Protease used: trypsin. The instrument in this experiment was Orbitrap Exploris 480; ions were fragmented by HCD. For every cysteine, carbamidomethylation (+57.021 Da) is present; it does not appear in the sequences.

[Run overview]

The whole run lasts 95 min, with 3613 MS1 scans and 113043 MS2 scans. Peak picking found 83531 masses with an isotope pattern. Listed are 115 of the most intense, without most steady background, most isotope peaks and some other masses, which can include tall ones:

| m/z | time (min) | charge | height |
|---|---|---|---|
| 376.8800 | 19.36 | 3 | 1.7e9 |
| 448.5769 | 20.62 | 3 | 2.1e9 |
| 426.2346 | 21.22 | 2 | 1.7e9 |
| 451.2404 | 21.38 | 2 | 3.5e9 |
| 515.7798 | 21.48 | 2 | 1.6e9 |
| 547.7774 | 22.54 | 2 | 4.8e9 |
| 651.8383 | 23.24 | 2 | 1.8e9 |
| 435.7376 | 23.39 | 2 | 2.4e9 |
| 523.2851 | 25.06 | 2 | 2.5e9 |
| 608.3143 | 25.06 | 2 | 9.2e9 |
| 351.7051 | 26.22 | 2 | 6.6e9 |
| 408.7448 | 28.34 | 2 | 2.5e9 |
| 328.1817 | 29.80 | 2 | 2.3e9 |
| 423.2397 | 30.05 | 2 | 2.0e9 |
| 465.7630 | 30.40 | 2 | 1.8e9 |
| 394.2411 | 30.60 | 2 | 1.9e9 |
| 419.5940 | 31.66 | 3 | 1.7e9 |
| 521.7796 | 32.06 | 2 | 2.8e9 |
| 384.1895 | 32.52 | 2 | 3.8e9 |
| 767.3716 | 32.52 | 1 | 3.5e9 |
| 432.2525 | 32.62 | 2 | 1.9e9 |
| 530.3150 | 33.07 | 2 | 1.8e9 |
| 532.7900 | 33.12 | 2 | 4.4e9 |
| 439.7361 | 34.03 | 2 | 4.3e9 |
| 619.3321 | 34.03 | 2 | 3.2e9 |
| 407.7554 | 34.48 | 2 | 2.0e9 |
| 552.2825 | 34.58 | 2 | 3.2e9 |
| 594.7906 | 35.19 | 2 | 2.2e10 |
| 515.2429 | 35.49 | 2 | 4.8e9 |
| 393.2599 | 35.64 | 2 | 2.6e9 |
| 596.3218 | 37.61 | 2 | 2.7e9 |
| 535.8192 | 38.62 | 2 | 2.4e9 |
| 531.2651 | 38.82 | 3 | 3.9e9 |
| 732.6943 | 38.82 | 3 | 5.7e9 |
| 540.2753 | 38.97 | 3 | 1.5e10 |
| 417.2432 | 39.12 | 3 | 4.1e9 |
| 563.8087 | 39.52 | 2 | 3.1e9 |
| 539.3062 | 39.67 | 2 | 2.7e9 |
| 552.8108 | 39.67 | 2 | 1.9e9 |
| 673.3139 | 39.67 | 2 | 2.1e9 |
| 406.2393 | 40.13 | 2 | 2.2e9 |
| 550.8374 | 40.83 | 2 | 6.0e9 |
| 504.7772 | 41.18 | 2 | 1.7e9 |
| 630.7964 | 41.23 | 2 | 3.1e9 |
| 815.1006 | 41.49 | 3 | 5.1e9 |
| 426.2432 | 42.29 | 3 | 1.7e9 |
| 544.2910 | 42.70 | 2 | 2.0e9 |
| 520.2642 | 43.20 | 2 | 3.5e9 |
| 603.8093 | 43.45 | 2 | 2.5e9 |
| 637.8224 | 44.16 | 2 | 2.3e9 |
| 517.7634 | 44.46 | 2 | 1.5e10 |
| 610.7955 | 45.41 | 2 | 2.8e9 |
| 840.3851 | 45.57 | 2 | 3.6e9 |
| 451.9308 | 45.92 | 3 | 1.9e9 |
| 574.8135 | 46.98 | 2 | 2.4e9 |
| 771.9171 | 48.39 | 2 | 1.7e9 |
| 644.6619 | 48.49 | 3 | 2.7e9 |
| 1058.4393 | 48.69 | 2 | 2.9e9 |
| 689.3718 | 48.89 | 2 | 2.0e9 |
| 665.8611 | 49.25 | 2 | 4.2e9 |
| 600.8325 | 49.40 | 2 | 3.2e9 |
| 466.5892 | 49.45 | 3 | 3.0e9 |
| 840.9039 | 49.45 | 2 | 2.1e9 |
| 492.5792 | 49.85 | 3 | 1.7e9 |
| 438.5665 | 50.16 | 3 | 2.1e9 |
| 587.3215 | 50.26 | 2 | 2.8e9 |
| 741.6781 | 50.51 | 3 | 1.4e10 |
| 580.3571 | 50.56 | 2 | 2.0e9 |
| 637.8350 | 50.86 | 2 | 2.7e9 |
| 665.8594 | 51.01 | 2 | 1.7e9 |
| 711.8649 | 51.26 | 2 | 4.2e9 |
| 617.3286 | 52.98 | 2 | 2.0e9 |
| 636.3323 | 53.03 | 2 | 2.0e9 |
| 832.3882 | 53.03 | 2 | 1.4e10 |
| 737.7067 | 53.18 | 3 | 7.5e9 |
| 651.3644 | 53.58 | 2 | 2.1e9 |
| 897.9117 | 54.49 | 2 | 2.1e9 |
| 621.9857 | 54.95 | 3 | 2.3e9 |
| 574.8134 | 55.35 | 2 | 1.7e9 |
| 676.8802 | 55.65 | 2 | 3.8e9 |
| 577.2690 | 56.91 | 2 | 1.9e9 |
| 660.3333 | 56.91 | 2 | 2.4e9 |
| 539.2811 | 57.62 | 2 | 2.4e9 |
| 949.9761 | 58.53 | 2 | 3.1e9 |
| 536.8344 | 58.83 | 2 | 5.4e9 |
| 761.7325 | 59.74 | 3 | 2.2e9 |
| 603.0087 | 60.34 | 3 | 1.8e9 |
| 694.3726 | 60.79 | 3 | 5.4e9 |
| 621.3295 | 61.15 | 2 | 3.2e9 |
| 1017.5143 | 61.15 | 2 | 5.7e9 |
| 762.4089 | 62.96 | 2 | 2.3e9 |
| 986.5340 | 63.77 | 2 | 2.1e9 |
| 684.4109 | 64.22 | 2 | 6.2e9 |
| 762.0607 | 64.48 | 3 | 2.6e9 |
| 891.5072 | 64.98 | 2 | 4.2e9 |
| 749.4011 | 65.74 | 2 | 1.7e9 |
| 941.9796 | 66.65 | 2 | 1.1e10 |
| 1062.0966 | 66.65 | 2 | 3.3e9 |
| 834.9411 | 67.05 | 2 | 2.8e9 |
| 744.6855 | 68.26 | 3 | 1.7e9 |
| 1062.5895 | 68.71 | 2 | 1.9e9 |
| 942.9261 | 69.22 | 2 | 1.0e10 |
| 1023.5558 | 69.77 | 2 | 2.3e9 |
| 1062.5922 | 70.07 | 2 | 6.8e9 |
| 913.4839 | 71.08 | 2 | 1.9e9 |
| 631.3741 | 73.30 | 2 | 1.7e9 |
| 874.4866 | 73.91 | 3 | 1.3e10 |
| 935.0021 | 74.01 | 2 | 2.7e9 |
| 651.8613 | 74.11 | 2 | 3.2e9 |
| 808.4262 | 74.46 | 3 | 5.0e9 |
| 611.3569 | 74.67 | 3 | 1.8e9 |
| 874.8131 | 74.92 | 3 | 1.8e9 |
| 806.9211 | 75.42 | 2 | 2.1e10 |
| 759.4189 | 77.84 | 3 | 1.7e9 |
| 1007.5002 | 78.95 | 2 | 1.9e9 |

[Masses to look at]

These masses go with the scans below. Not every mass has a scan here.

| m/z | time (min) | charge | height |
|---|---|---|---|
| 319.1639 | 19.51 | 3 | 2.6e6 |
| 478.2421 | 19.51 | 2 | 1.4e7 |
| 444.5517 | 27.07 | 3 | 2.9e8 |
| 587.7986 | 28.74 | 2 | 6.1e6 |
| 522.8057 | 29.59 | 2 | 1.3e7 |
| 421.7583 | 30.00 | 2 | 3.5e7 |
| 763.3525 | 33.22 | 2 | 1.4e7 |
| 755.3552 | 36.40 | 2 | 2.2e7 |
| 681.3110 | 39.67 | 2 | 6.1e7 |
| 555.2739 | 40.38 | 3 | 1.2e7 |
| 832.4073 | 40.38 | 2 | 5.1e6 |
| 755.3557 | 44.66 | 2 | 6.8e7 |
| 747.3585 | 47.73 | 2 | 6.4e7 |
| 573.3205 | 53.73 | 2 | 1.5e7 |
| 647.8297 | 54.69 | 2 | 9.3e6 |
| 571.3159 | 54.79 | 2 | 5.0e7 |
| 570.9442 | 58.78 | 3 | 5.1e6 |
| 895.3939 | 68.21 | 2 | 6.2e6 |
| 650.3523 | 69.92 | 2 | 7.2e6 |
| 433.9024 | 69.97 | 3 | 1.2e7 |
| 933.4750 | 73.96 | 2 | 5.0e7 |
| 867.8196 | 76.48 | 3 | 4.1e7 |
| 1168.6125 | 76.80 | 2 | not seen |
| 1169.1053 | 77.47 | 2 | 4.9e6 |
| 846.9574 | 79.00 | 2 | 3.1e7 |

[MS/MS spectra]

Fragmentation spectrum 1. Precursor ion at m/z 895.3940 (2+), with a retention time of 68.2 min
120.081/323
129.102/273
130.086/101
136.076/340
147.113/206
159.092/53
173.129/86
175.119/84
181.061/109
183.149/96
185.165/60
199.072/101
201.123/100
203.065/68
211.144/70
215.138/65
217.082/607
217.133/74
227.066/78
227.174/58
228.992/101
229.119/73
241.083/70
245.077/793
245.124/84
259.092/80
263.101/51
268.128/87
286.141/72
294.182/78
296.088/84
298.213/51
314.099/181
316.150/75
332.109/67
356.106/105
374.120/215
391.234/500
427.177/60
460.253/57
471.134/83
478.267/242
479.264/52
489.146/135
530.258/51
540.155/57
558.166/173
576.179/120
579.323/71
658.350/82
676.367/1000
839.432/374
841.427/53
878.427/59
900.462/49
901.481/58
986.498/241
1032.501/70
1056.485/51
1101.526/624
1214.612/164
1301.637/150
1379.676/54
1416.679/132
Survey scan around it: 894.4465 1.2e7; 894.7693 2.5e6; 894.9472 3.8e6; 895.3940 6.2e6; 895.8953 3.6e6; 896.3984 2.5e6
Best candidate: DEEDSIDFYPTSPFK
Probability correct: 99%
Peak assignments:
y6	676.367
b2	245.077
y9	1101.526
a2	217.082
y3	391.234
y7	839.432
immonium Y	136.076
immonium F	120.081
y1-H2O	129.102
y4	478.267
y8	986.498
b3	374.120
y1	147.113
internal-EDS-H2O	314.099
b5-H2O	558.166
y10	1214.612
y11	1301.637
b4	489.146
y12	1416.679
b5	576.179
b3-H2O	356.106
y1-NH3	130.086
internal-SI	201.123
internal-PTS-H2O	268.128
internal-SI-CO	173.129
b4-H2O	471.134
y6-H2O	658.350
internal-EE	259.092
b2-H2O	227.066
y2	294.182
internal-DSI	316.150
internal-ID	229.119
internal-PTS	286.141
internal-EE-H2O	241.083
internal-DS	203.065
internal-EDS	332.109
y4-H2O	460.253
internal-DF	263.101
internal-PTSPF	530.258

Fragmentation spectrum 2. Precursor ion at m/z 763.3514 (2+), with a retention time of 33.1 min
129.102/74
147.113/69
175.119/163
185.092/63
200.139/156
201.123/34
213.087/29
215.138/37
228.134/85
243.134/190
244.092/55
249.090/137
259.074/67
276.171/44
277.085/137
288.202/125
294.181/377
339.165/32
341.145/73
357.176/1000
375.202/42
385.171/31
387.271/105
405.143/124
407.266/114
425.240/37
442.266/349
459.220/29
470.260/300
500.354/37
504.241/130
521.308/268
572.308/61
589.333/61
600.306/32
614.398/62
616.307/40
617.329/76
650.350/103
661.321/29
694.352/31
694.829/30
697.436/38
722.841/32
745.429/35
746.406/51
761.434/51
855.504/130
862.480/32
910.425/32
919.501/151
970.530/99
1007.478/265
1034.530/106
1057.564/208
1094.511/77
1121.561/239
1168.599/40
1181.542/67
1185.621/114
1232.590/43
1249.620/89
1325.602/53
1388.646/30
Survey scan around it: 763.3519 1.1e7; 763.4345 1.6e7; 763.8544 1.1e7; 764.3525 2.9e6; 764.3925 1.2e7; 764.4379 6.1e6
Best candidate: M[+15.9949]EQSDGTM[+15.9949]NLVLR
Probability correct: 99%
Peak assignments:
y10	1121.561
y10-CH4SO	1057.564
y1	175.119
y8	919.501
a2	249.090
b2	277.085
y8-CH4SO	855.504
y2	288.202
b3	405.143
y11-CH4SO	1185.621
y9	1034.530
y3	387.271
y9-CH4SO	970.530
y11	1249.620
b3-CH4SO	341.145
b2-H2O	259.074
y5	614.398
y6	761.434
y11-NH3	1232.590
y11-H2O^2+	616.307
y6-CH4SO	697.436
y4	500.354
y7	862.480
b2-CH4SO	213.087

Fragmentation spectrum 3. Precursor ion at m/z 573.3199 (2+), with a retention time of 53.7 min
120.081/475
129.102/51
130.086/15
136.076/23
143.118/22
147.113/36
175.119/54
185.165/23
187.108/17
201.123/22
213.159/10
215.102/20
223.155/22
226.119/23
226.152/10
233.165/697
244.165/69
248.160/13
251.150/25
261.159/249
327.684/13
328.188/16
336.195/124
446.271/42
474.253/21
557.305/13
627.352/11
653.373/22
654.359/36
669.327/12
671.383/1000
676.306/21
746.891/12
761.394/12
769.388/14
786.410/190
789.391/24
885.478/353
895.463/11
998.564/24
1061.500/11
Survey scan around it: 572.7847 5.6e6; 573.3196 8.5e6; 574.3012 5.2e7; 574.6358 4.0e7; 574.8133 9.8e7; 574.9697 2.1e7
Best candidate: HLYDFIIPK
Probability correct: 70%
Peak assignments:
immonium F	120.081
y2	244.165
y1-H2O	129.102
y1	147.113
b2	251.150
b6	789.391
immonium Y	136.076
a2	223.155
b5	676.306
y1-NH3	130.086
a6	761.394
y2-H2O	226.152

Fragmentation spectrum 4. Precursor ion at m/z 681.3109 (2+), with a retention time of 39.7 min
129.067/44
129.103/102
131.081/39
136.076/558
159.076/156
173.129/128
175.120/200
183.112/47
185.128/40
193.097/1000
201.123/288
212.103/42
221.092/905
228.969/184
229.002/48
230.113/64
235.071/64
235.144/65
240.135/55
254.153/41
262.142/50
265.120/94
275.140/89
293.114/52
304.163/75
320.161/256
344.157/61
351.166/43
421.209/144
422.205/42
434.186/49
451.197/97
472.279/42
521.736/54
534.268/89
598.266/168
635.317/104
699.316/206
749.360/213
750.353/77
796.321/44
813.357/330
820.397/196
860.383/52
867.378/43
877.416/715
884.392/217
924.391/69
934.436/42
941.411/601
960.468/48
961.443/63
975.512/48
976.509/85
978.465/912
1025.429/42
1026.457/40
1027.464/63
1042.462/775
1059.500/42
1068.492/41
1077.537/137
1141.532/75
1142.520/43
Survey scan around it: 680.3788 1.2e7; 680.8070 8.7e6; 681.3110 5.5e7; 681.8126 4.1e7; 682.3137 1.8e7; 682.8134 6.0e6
Best candidate: GYVTGANTFM[+15.9949]ER
Probability correct: 99%
Peak assignments:
a2	193.097
y9-CH4SO	978.465
b2	221.092
y9	1042.462
y8-CH4SO	877.416
y8	941.411
immonium Y	136.076
y6	813.357
internal-VT	201.123
b3	320.161
y7	884.392
y6-CH4SO	749.360
y5	699.316
y1	175.120
y7-CH4SO	820.397
y4	598.266
internal-TG	159.076
b4	421.209
y10-CH4SO	1077.537
internal-VT-CO	173.129
y5-CH4SO	635.317
y3	451.197
y4-CH4SO	534.268
y2	304.163
y10	1141.532
y8-NH3	924.391
internal-TGA	230.113
internal-TGAN	344.157
y9^2+	521.736
y7-NH3^2+	434.186
internal-VT-H2O	183.112
internal-GA	129.067
y9-NH3	1025.429
internal-TGA-H2O	212.103
internal-TG-CO	131.081

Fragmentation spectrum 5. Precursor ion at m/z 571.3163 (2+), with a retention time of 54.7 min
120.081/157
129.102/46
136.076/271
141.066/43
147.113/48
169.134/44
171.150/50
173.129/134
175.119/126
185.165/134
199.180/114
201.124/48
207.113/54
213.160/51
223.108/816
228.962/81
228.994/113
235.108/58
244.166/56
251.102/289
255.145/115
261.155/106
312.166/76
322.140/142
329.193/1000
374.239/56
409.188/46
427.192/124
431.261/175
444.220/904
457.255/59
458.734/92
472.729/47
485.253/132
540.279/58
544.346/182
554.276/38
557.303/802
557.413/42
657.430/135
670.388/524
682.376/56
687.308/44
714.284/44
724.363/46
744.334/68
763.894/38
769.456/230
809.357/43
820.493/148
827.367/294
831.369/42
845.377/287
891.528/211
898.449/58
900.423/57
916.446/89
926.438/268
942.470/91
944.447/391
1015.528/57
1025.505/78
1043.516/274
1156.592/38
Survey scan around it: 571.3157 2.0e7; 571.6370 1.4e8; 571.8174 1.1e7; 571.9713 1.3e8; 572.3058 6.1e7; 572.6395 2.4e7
Best candidate: SYAYILGLGGK
Probability correct: 99%
Peak assignments:
a2	223.108
b2	251.102
immonium Y	136.076
y9	891.528
y6	544.346
y5	431.261
y8	820.493
b3	322.140
y7	657.430
y3	261.155
y4	374.239
y1	147.113
y1-H2O	129.102

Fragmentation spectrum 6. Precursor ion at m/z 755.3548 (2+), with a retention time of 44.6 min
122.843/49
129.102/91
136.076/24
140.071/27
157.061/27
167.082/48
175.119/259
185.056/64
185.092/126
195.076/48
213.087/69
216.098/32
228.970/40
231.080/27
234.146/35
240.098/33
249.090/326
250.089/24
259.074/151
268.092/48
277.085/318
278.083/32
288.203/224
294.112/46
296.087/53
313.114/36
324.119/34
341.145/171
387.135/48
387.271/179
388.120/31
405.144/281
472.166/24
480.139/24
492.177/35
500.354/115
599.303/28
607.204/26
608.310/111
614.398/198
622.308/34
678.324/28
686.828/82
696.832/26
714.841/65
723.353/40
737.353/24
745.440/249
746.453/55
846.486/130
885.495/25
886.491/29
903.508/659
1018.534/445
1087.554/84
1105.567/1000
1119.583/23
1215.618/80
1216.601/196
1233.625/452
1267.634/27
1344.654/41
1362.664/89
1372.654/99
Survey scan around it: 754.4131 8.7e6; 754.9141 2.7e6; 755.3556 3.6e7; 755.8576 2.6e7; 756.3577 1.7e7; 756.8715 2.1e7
Compared with scan 2, the neutral mass is about 15.99 Da lighter. Shared peaks include scan 2's b2, b3, y1, y2, y3, y4 and y5. Shifted by that mass: that scan's y6 to 745.440, y7 to 846.486, y8 to 903.508, y9 to 1018.534, y10 to 1105.567.
Best candidate: M[+15.9949]EQSDGTMNLVLR
Probability correct: 99%
Peak assignments:
y10	1105.567
y8	903.508
y11	1233.625
y9	1018.534
a2	249.090
b2	277.085
b3	405.144
y1	175.119
y6	745.440
y2	288.203
y5	614.398
y11-NH3	1216.601
y3	387.271
b3-CH4SO	341.145
b2-H2O	259.074
y7	846.486
y4	500.354
y11-H2O^2+	608.310
y12	1362.664
y10-H2O	1087.554
y11-H2O	1215.618
b2-CH4SO	213.087
b3-H2O	387.135
y12-H2O	1344.654
precursor-CH4SO^2+	723.353
b4	492.177
internal-QS	216.098
b3-NH3	388.120
b5	607.204
y8-H2O	885.495

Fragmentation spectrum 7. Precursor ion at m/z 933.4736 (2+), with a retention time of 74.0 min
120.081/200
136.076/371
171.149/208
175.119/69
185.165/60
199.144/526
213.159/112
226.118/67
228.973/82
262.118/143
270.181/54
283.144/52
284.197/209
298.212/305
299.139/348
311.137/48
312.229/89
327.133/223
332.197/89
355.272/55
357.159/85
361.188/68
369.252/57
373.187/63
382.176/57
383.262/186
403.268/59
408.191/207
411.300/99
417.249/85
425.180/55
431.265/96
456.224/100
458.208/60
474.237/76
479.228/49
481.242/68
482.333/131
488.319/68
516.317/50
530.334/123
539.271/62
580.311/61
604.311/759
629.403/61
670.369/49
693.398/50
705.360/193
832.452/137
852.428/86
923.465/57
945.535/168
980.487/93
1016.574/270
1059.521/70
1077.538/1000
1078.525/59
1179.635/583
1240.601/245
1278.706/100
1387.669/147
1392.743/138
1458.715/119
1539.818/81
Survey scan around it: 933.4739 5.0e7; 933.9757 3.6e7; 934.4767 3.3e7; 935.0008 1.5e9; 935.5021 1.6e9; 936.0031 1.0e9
Best candidate: YYFNVYALNTELSLR
Probability correct: 99%
Peak assignments:
y10	1179.635
immonium Y	136.076
a2	299.139
y9	1016.574
b2	327.133
immonium F	120.081
y8	945.535
y12	1392.743
y7	832.452
y11	1278.706
y13	1539.818
y1	175.119
internal-FNV	361.188
y4	488.319
internal-YFN	425.180

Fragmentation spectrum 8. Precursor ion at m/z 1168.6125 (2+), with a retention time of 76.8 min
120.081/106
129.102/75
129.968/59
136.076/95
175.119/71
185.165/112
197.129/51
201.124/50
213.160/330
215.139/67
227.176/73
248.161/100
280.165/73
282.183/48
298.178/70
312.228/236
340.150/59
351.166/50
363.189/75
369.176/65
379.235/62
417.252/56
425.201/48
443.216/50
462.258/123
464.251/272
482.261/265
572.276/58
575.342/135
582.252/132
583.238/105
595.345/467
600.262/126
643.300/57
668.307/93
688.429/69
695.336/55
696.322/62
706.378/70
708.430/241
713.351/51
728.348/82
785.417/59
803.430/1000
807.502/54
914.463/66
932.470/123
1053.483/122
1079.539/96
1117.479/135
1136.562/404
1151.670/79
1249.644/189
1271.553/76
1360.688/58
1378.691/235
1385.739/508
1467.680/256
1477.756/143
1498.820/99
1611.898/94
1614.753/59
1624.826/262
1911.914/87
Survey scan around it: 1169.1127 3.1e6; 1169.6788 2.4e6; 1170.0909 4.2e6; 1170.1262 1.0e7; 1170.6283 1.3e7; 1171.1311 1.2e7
Best candidate: LVVLPSLFPVGNGFEVYDNEK
Probability correct: 90%
Peak assignments:
b2	213.160
y13	1467.680
b3	312.228
a2	185.165
immonium F	120.081
immonium Y	136.076
y17	1911.914
y11	1271.553
y1-H2O	129.102
y14	1614.753

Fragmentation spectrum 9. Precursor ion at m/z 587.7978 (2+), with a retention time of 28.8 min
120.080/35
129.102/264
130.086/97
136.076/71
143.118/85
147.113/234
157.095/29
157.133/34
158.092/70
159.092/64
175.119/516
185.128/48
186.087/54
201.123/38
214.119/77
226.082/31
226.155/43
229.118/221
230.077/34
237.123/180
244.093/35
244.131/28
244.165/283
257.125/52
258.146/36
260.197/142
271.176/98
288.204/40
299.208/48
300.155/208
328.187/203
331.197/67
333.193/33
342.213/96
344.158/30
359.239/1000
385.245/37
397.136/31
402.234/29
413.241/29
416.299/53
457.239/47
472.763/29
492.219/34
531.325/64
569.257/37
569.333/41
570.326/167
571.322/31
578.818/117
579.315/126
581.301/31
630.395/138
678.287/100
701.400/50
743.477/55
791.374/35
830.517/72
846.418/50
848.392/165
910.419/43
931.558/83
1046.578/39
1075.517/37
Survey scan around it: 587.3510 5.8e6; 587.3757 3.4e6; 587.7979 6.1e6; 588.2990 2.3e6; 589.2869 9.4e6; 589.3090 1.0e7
Best candidate: VGGIGLGECQGK
Probability correct: 99%
Peak assignments:
a2	129.102
y1	147.113
y8	848.392
y6	678.287
y1-NH3	130.086
b3	214.119
y11	1075.517
y7	791.374
y4	492.219
b2	157.095

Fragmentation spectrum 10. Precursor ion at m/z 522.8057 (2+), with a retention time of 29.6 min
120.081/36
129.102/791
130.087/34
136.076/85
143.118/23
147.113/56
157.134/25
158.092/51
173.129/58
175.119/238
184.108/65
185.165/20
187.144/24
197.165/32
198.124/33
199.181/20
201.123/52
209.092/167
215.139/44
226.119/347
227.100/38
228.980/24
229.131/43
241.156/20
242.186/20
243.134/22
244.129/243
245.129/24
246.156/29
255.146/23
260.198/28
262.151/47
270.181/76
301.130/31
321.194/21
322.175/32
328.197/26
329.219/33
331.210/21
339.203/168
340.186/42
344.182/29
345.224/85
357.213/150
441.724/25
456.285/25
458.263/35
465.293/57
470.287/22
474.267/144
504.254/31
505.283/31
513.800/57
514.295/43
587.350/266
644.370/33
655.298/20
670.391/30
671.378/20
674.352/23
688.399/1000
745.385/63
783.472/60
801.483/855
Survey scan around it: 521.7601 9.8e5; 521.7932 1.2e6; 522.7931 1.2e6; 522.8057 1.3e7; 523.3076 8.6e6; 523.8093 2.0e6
Best candidate: DKLTLEVAR
Probability correct: 99%
Peak assignments:
y6	688.399
y7	801.483
b2-H2O	226.119
y5	587.350
b2	244.129
y1	175.119
b3-H2O	339.203
b3	357.213
y4	474.267
y3	345.224
y7-H2O	783.472
y8^2+	465.293
precursor-H2O^2+	513.800
y1-NH3	158.092
internal-LT	215.139
y2-NH3	229.131
precursor-NH3^2+	514.295
b3-NH3	340.186
b2-NH3	227.100
b4	458.263
a3	329.219
y6-H2O	670.391
y2	246.156
internal-TLE	344.182
y3-NH3	328.197
y8-H2O^2+	456.285
internal-LT-CO	187.144
internal-LE	243.134
internal-KL	242.186
y6-NH3	671.378

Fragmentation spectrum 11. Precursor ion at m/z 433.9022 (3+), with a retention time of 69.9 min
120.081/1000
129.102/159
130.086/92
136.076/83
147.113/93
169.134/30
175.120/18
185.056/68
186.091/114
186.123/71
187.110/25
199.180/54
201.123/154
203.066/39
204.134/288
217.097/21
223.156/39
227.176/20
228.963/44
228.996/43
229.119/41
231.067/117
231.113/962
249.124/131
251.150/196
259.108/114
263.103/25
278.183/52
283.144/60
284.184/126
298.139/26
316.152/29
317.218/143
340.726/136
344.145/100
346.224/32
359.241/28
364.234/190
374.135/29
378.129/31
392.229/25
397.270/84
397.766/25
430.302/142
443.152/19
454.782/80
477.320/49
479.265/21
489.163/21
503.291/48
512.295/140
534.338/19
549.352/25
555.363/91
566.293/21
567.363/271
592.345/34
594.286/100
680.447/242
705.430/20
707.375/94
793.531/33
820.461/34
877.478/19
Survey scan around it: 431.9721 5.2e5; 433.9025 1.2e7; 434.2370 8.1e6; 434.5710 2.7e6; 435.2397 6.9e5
Best candidate: EFDDILHLIGK
Probability correct: 99%
Peak assignments:
immonium F	120.081
y2	204.134
y5	567.363
y6	680.447
internal-LH	251.150
internal-ILH	364.234
y1-H2O	129.102
internal-DI-CO	201.123
y3	317.218
y4	430.302
y9^2+	512.295
y6^2+	340.726
a2	249.124
y5^2+	284.184
b2-H2O	259.108
internal-DDI	344.145
y1	147.113
y1-NH3	130.086
y7^2+	397.270
y8^2+	454.782
y2-H2O	186.123
internal-IL-CO	199.180
internal-ILHL	477.320
y9-H2O^2+	503.291
internal-DI	229.119
internal-LH-CO	223.156
y7	793.531
internal-FDD	378.129
b3-H2O	374.135
y2-NH3	187.110
internal-FD	263.103
b4-H2O	489.163
internal-IL	227.176

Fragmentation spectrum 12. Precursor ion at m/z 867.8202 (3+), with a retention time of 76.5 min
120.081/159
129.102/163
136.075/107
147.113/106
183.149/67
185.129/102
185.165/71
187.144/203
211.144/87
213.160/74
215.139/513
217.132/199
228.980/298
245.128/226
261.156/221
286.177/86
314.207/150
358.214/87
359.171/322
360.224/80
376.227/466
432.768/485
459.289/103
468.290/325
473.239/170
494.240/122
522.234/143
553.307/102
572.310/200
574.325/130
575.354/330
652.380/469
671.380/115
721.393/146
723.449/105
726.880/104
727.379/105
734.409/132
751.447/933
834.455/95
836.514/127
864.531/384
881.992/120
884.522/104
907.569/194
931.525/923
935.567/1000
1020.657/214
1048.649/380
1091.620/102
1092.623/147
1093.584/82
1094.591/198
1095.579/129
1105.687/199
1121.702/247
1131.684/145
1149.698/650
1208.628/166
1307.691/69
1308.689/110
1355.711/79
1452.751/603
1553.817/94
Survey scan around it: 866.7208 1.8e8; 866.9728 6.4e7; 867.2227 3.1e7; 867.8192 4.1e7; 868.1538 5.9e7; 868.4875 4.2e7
Best candidate: REPLGVVLAITPFNYPLFDVVNK
Probability correct: 99%
Peak assignments:
b9	935.567
b7	751.447
y8	931.525
b11	1149.698
y12	1452.751
internal-IT	215.139
b8^2+	432.768
b6	652.380
b7^2+	376.227
b8	864.531
b10	1048.649
b11^2+	575.354
b9^2+	468.290
internal-PFN	359.171
a11	1121.702
internal-PF	245.128
y2	261.156
a10	1020.657
internal-IT-CO	187.144
internal-PLFDV	572.310
internal-PF-CO	217.132
y9	1094.591
a9	907.569
internal-PLFD	473.239
y10	1208.628
y1-H2O	129.102
immonium F	120.081
y6	721.393
b11-H2O	1131.684
internal-PFNY	522.234
y5	574.325
internal-PLFDVV	671.380
immonium Y	136.075
y1	147.113
a7	723.449
y12^2+ 13C	727.379
y12^2+	726.880
y4	459.289
internal-LA	185.129
b5	553.307
y13	1553.817
internal-PLF	358.214
internal-PL	211.144
internal-AIT	286.177
y3	360.224
y11	1355.711
internal-VL	213.160
internal-VL-CO	185.165
internal-PL-CO	183.149

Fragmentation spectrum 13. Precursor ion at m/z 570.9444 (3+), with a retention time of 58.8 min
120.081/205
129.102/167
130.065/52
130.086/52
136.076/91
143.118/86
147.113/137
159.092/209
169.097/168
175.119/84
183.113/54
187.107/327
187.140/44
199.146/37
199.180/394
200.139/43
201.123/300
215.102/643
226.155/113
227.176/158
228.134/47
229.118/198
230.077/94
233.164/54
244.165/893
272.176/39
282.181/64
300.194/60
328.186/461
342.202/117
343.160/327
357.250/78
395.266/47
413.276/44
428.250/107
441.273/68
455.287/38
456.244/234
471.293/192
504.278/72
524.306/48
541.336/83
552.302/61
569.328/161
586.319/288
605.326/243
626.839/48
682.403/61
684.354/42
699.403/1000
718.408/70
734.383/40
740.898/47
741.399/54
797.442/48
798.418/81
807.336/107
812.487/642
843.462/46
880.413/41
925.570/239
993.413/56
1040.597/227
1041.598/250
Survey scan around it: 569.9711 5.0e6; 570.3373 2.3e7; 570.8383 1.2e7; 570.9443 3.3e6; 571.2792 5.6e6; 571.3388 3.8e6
Best candidate: MAK[+14.0157]DMSEWITSLER
Probability correct: 20%
Alternatives: MAKD[+14.0157]MSEWITSLER [10%]; MAKDMSE[+14.0157]WITSLER [5%]
Too few site-determining ions to place the modification firmly.
Peak assignments (top candidate):
y5	605.326
immonium W	159.092
b7	807.336
y1	175.119
y4	504.278
y6	718.408
b8	993.413

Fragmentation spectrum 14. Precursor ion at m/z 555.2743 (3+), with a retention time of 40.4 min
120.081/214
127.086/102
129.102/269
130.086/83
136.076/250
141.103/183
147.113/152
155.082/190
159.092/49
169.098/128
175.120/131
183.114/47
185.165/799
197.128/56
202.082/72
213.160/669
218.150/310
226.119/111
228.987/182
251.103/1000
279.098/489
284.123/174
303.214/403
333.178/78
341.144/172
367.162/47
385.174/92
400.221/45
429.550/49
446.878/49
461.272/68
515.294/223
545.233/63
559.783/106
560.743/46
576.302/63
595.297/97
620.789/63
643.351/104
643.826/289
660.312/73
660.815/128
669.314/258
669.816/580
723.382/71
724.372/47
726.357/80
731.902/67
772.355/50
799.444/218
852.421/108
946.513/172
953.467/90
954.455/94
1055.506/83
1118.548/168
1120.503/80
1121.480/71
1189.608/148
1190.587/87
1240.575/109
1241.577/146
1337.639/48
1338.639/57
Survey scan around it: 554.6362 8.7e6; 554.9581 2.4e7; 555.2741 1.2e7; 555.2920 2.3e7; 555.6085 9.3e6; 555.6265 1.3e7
Best candidate: DYVPAGDFGVQPDKR
Probability correct: 99%
Peak assignments:
a2	251.103
b2	279.098
y2	303.214
y12^2+	643.826
immonium Y	136.076
y4	515.294
y7	799.444
immonium F	120.081
internal-QPD	341.144
y8	946.513
y10	1118.548
y11	1189.608
y1	175.120
internal-PAG	226.119
y10^2+	559.783
y5	643.351
y11^2+	595.297
internal-PAGDFG	545.233
y7^2+	400.221

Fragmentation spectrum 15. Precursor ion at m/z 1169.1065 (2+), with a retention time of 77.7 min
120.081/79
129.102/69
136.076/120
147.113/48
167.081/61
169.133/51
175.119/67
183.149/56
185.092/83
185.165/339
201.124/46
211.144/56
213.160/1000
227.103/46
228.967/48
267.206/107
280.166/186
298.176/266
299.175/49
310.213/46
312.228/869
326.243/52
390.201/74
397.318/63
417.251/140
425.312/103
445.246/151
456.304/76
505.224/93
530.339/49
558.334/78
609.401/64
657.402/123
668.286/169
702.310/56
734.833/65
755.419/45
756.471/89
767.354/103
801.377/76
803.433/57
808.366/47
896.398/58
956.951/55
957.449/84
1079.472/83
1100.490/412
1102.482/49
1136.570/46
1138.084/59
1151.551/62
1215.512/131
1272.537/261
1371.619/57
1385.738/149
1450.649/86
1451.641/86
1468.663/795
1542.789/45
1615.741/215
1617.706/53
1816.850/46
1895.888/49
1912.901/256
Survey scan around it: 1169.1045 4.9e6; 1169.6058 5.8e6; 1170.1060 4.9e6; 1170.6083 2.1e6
Relative to scan 8, the neutral mass is about 0.99 Da heavier. Recurring here: scan 8's b2 and b3. Shifted by that mass: scan 8's y11 to 1272.537, y13 to 1468.663, y14 to 1615.741, y17 to 1912.901.
Best candidate: LVVLPSLFPVGN[+0.9840]GFEVYDNEK
Probability correct: 99%
Peak assignments:
b2	213.160
b3	312.228
y13	1468.663
y9	1100.490
a2	185.165
internal-LPS	298.176
y11	1272.537
y17	1912.901
y14	1615.741
internal-LPS-H2O	280.166
y5	668.286
internal-PSLF	445.246
y10	1215.512
immonium Y	136.076
b4	425.312
y6	767.354
y4	505.224
y13-NH3	1451.641
y13-H2O	1450.649
y17^2+ 13C	957.449
internal-PS	185.092
immonium F	120.081
y3	390.201
y1-H2O	129.102
y13^2+	734.833
b6	609.401
a4	397.318
internal-PS-H2O	167.081
y7	896.398
y12	1371.619
internal-LP	211.144
internal-LP-CO	183.149
y17^2+	956.951
y17-NH3	1895.888
y1	147.113
y14^2+	808.366
internal-SL	201.124
internal-VLP	310.213

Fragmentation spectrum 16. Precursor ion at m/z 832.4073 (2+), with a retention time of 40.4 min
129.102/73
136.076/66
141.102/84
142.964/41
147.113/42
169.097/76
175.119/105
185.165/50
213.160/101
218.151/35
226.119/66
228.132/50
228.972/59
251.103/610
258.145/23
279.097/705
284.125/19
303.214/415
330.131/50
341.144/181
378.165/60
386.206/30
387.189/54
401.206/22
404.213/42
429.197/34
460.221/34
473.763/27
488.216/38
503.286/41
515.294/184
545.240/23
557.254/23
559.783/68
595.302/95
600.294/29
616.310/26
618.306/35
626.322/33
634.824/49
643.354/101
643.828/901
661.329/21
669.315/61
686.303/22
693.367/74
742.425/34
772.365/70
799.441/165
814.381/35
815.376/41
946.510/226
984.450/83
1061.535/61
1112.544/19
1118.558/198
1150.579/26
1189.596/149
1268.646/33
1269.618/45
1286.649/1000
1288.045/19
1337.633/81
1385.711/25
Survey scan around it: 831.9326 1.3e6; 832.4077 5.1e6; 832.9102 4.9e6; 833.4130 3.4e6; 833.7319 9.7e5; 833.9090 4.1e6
The same neutral mass as scan 14, in a different charge state and at about the same time. Recurring here: that scan's y5, y7, y8, y10, y10^2+, y11, y11^2+ and y12^2+.
Best candidate: DYVPAGDFGVQPDKR
Probability correct: 99%
Peak assignments:
y12	1286.649
y12^2+	643.828
b2	279.097
a2	251.103
y2	303.214
y8	946.510
y10	1118.558
y4	515.294
internal-QPD	341.144
y7	799.441
y11	1189.596
y1	175.119
y5	643.354
y11^2+	595.302
internal-PA-CO	141.102
internal-PA	169.097
y13^2+	693.367
y10^2+	559.783
internal-QP	226.119
immonium Y	136.076
y9	1061.535
b3	378.165
internal-VQ	228.132
y12-H2O^2+	634.824
y12-NH3	1269.618
internal-PAGDF	488.216
y6	742.425
y12-H2O	1268.646
y5-NH3	626.322
y8^2+	473.763
y13	1385.711

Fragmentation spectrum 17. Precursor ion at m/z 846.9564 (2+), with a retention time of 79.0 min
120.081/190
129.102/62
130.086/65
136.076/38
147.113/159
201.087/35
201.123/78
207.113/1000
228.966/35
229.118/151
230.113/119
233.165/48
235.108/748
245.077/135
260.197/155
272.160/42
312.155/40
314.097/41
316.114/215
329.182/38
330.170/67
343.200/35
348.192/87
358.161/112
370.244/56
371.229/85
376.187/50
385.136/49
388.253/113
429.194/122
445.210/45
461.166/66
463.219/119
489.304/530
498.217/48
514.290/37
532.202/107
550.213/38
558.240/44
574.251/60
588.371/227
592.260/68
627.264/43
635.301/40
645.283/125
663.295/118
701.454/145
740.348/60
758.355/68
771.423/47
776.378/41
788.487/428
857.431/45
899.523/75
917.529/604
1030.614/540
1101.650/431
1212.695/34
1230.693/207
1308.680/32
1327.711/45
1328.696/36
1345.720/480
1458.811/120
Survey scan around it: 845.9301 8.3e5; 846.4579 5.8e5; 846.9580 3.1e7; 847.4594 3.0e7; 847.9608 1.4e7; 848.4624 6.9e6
Best candidate: SFIDEALESLVTQIK
Probability correct: 99%
Peak assignments:
a2	207.113
b2	235.108
y8	917.529
y9	1030.614
y4	489.304
y12	1345.720
y10	1101.650
y7	788.487
y5	588.371
internal-DEA	316.114
y11	1230.693
immonium F	120.081
y1	147.113
y2	260.197
internal-ID	229.118
y6	701.454
internal-DE	245.077
b6-H2O	645.283
y13	1458.811
internal-TQ	230.113
b4	463.219
b6	663.295
y3	388.253
internal-IDE	358.161
b3	348.192
y3-NH3	371.229
internal-SL	201.123
y8-H2O	899.523
b5	592.260
y1-NH3	130.086
y1-H2O	129.102
b5-H2O	574.251
y3-H2O	370.244
internal-FID	376.187
y12-H2O	1327.711
b4-H2O	445.210
b7	776.378
a6	635.301
internal-VTQ	329.182
y12-NH3	1328.696
internal-TQI	343.200
internal-EA	201.087

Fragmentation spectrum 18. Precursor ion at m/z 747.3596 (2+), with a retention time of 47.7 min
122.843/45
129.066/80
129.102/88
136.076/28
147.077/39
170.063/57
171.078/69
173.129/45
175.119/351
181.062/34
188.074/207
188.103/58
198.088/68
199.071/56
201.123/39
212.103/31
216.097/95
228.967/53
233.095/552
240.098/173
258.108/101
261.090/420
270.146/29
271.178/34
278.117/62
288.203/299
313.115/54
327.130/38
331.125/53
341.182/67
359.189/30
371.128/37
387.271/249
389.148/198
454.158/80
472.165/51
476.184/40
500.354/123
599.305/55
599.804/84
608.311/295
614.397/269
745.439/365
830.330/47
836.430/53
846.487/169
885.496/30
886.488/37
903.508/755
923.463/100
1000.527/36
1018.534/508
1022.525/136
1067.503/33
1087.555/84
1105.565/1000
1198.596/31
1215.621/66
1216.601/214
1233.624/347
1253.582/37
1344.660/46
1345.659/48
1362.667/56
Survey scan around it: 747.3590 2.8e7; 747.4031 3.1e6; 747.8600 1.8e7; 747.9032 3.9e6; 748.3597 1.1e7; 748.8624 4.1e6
Compared with scan 6, the neutral mass is about 15.99 Da lighter. Recurring here: scan 6's y5, y6, y7, y8, y9, y10, y11 and y12. Moved by the same mass: scan 6's b2 to 261.090, b3 to 389.148, b4 to 476.184.
Best candidate: MEQSDGTMNLVLR
Probability correct: 99%
Peak assignments:
y10	1105.565
y8	903.508
a2	233.095
y9	1018.534
b2	261.090
y6	745.439
y1	175.119
y11	1233.624
y2	288.203
y11-H2O^2+	608.311
y5	614.397
y3	387.271
y11-NH3	1216.601
b3	389.148
internal-EQ-H2O	240.098
y7	846.487
y4	500.354
internal-EQ	258.108
internal-QS	216.097
y10-H2O	1087.555
internal-QS-H2O	198.088
y11-H2O	1215.621
internal-QS-CO	188.103
y12	1362.667
internal-QSD-H2O	313.115
internal-QSD	331.125
y12-H2O 13C	1345.659
y12-H2O	1344.660
b4	476.184
y8-NH3	886.488
y9-H2O	1000.527
y2-NH3	271.178
y8-H2O	885.496
Probable co-eluting peptide: SLSAIVSPTVNSYR/2 at m/z 747.40, with b2 201.123, b4 359.189, y7 836.430, y8 923.463, y9 1022.525

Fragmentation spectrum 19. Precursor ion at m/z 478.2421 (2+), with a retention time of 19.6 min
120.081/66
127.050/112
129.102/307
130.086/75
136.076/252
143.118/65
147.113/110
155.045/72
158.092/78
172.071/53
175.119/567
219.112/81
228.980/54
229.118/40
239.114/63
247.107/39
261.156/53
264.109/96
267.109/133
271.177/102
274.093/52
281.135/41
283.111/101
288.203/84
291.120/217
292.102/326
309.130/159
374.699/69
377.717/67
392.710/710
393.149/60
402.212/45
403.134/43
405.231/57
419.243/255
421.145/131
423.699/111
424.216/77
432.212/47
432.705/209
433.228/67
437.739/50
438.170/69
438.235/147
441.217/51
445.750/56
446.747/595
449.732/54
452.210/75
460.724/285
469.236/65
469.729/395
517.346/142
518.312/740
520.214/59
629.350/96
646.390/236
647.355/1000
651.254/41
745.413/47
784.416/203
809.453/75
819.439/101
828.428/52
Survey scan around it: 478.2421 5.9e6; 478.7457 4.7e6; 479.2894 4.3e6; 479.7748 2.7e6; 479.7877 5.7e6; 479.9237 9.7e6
Best candidate: GNHEVMLR
Probability correct: 99%
Peak assignments:
y5	647.355
y4	518.312
y6^2+	392.710
y1	175.119
precursor-NH3^2+	469.729
b3-NH3	292.102
y3	419.243
b3-H2O	291.120
y6	784.416
b3	309.130
internal-HE	267.109
b4-NH3	421.145
y2-NH3	271.177
y5-H2O	629.350
y2	288.203
y1-NH3	158.092
b2-NH3	155.045
b4	438.170
precursor-H2O^2+	469.236
internal-HE-CO	239.114
b5-NH3	520.214
y7^2+	449.732
b2	172.071
y7-NH3^2+	441.217
a3	281.135
b6-NH3	651.254
internal-EV	229.118

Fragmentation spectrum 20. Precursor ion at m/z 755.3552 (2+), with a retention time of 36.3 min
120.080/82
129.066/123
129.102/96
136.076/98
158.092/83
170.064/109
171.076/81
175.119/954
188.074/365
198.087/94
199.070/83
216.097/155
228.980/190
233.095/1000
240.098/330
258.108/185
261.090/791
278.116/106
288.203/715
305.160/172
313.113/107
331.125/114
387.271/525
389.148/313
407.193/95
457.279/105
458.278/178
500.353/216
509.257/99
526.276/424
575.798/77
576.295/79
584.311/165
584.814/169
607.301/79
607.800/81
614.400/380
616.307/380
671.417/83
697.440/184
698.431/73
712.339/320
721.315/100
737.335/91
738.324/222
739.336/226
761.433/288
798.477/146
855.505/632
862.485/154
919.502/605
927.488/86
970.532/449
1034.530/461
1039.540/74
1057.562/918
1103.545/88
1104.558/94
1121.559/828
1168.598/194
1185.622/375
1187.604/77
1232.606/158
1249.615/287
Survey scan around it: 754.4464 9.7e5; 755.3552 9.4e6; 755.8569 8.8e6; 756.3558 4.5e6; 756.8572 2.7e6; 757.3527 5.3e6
Same precursor as scan 6, but 8 min earlier. A modification may sit on another residue here, which would move the fragments between the two sites. The peaks in common include scan 6's y1, y2, y3, y4 and y5.
Best candidate: MEQSDGTM[+15.9949]NLVLR
Probability correct: 99%
Peak assignments:
a2	233.095
y1	175.119
y10-CH4SO	1057.562
y10	1121.559
b2	261.090
y2	288.203
y8-CH4SO	855.505
y8	919.502
y3	387.271
y9	1034.530
y9-CH4SO	970.532
y5	614.400
y11-H2O^2+	616.307
y11-CH4SO	1185.622
internal-EQ-H2O	240.098
b3	389.148
y6	761.433
y11	1249.615
y4	500.353
internal-EQ	258.108
y6-CH4SO	697.440
internal-QS	216.097
y7	862.485
y7-CH4SO	798.477
internal-QSD	331.125
internal-QSD-H2O	313.113
y9-NH3^2+	509.257
internal-QS-H2O	198.087
y10-H2O	1103.545
y1-NH3	158.092

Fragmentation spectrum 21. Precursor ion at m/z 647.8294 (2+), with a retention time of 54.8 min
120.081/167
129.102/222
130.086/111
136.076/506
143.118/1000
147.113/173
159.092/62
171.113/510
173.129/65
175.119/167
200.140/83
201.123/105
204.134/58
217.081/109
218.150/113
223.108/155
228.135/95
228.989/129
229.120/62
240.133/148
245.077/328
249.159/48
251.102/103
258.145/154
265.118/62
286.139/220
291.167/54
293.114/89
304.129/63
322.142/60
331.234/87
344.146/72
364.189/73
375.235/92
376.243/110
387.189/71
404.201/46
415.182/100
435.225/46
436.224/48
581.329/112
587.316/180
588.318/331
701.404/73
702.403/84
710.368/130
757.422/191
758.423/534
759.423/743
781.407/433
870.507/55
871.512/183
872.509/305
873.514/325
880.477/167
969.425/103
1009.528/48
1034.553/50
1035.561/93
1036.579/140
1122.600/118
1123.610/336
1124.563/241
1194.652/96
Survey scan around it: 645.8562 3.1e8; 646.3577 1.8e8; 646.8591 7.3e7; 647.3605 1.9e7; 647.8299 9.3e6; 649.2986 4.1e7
Best candidate: GIDEVAQ[+0.9840]SYLAK
Probability correct: 99%
Peak assignments:
a2	143.118
b2	171.113
immonium Y	136.076
y7	781.407
y1-H2O	129.102
b3	286.139
y1	147.113
y8	880.477
a3	258.145
y6	710.368
y2	218.150
y5	581.329
y1-NH3	130.086
y2-NH3	201.123
b4	415.182
y3	331.234
y2-H2O	200.140
internal-SYL	364.189
internal-DEV	344.146
a4	387.189
y9	1009.528
internal-SYLA	435.225

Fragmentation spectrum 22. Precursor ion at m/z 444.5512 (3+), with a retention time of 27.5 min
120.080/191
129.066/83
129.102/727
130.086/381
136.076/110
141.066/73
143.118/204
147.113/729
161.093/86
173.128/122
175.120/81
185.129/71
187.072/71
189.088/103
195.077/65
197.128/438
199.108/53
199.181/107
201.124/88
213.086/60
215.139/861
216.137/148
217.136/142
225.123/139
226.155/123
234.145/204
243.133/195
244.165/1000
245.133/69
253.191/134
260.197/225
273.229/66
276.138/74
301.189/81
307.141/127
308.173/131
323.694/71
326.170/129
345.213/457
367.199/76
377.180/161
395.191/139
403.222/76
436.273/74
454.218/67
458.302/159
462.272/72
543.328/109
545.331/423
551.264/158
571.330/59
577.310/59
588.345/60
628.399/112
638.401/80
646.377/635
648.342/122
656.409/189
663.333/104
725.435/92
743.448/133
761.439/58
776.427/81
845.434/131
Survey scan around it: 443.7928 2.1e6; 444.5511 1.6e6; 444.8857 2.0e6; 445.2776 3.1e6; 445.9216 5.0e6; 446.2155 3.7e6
Best candidate: no confident match

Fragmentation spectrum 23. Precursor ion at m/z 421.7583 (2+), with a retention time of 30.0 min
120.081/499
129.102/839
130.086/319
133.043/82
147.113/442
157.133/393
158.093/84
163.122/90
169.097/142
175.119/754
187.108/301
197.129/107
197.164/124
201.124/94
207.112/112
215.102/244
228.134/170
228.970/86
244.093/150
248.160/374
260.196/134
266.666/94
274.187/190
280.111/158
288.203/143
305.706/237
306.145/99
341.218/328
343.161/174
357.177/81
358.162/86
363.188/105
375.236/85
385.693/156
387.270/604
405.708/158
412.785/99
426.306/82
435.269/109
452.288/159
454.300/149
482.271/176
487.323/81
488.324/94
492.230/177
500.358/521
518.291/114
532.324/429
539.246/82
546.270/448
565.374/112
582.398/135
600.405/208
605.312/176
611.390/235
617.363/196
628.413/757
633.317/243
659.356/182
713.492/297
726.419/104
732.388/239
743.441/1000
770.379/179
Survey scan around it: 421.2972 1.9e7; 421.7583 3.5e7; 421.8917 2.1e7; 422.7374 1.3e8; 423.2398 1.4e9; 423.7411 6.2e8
Best candidate: VDQIVIR
Probability correct: 95%
Peak assignments:
y6	743.441
y5	628.413
y1	175.119
y3	387.270
y4	500.358
internal-QIV	341.218
a2	187.108
b2	215.102
y5-NH3	611.390
b3	343.161
internal-QIVI	454.300
y2	288.203
y6-NH3	726.419
y1-NH3	158.093
internal-DQI	357.177

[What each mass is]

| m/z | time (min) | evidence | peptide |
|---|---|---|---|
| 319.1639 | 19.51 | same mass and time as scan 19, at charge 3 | GNHEVMLR |
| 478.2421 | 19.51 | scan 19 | GNHEVMLR |
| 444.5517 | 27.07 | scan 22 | unlabelled |
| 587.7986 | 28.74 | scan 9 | VGGIGLGECQGK |
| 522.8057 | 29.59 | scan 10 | DKLTLEVAR |
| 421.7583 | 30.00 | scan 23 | VDQIVIR |
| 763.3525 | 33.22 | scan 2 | M[+15.9949]EQSDGTM[+15.9949]NLVLR |
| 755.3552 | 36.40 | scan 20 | MEQSDGTM[+15.9949]NLVLR |
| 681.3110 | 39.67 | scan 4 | GYVTGANTFM[+15.9949]ER |
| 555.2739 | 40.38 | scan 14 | DYVPAGDFGVQPDKR |
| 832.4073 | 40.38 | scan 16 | DYVPAGDFGVQPDKR |
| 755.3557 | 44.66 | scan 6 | M[+15.9949]EQSDGTMNLVLR |
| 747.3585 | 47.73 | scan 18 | MEQSDGTMNLVLR |
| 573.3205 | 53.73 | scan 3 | HLYDFIIPK (uncertain) |
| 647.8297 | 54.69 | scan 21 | GIDEVAQ[+0.9840]SYLAK |
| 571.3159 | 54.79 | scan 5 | SYAYILGLGGK |
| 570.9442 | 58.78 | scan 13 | MAK[+14.0157]DMSEWITSLER (only a guess) |
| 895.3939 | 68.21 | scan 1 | DEEDSIDFYPTSPFK |
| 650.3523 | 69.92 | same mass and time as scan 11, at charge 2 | EFDDILHLIGK |
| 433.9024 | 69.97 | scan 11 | EFDDILHLIGK |
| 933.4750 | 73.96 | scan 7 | YYFNVYALNTELSLR |
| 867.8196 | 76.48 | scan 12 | REPLGVVLAITPFNYPLFDVVNK |
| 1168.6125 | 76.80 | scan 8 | LVVLPSLFPVGNGFEVYDNEK |
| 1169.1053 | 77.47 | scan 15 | LVVLPSLFPVGN[+0.9840]GFEVYDNEK |
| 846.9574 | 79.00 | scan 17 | SFIDEALESLVTQIK |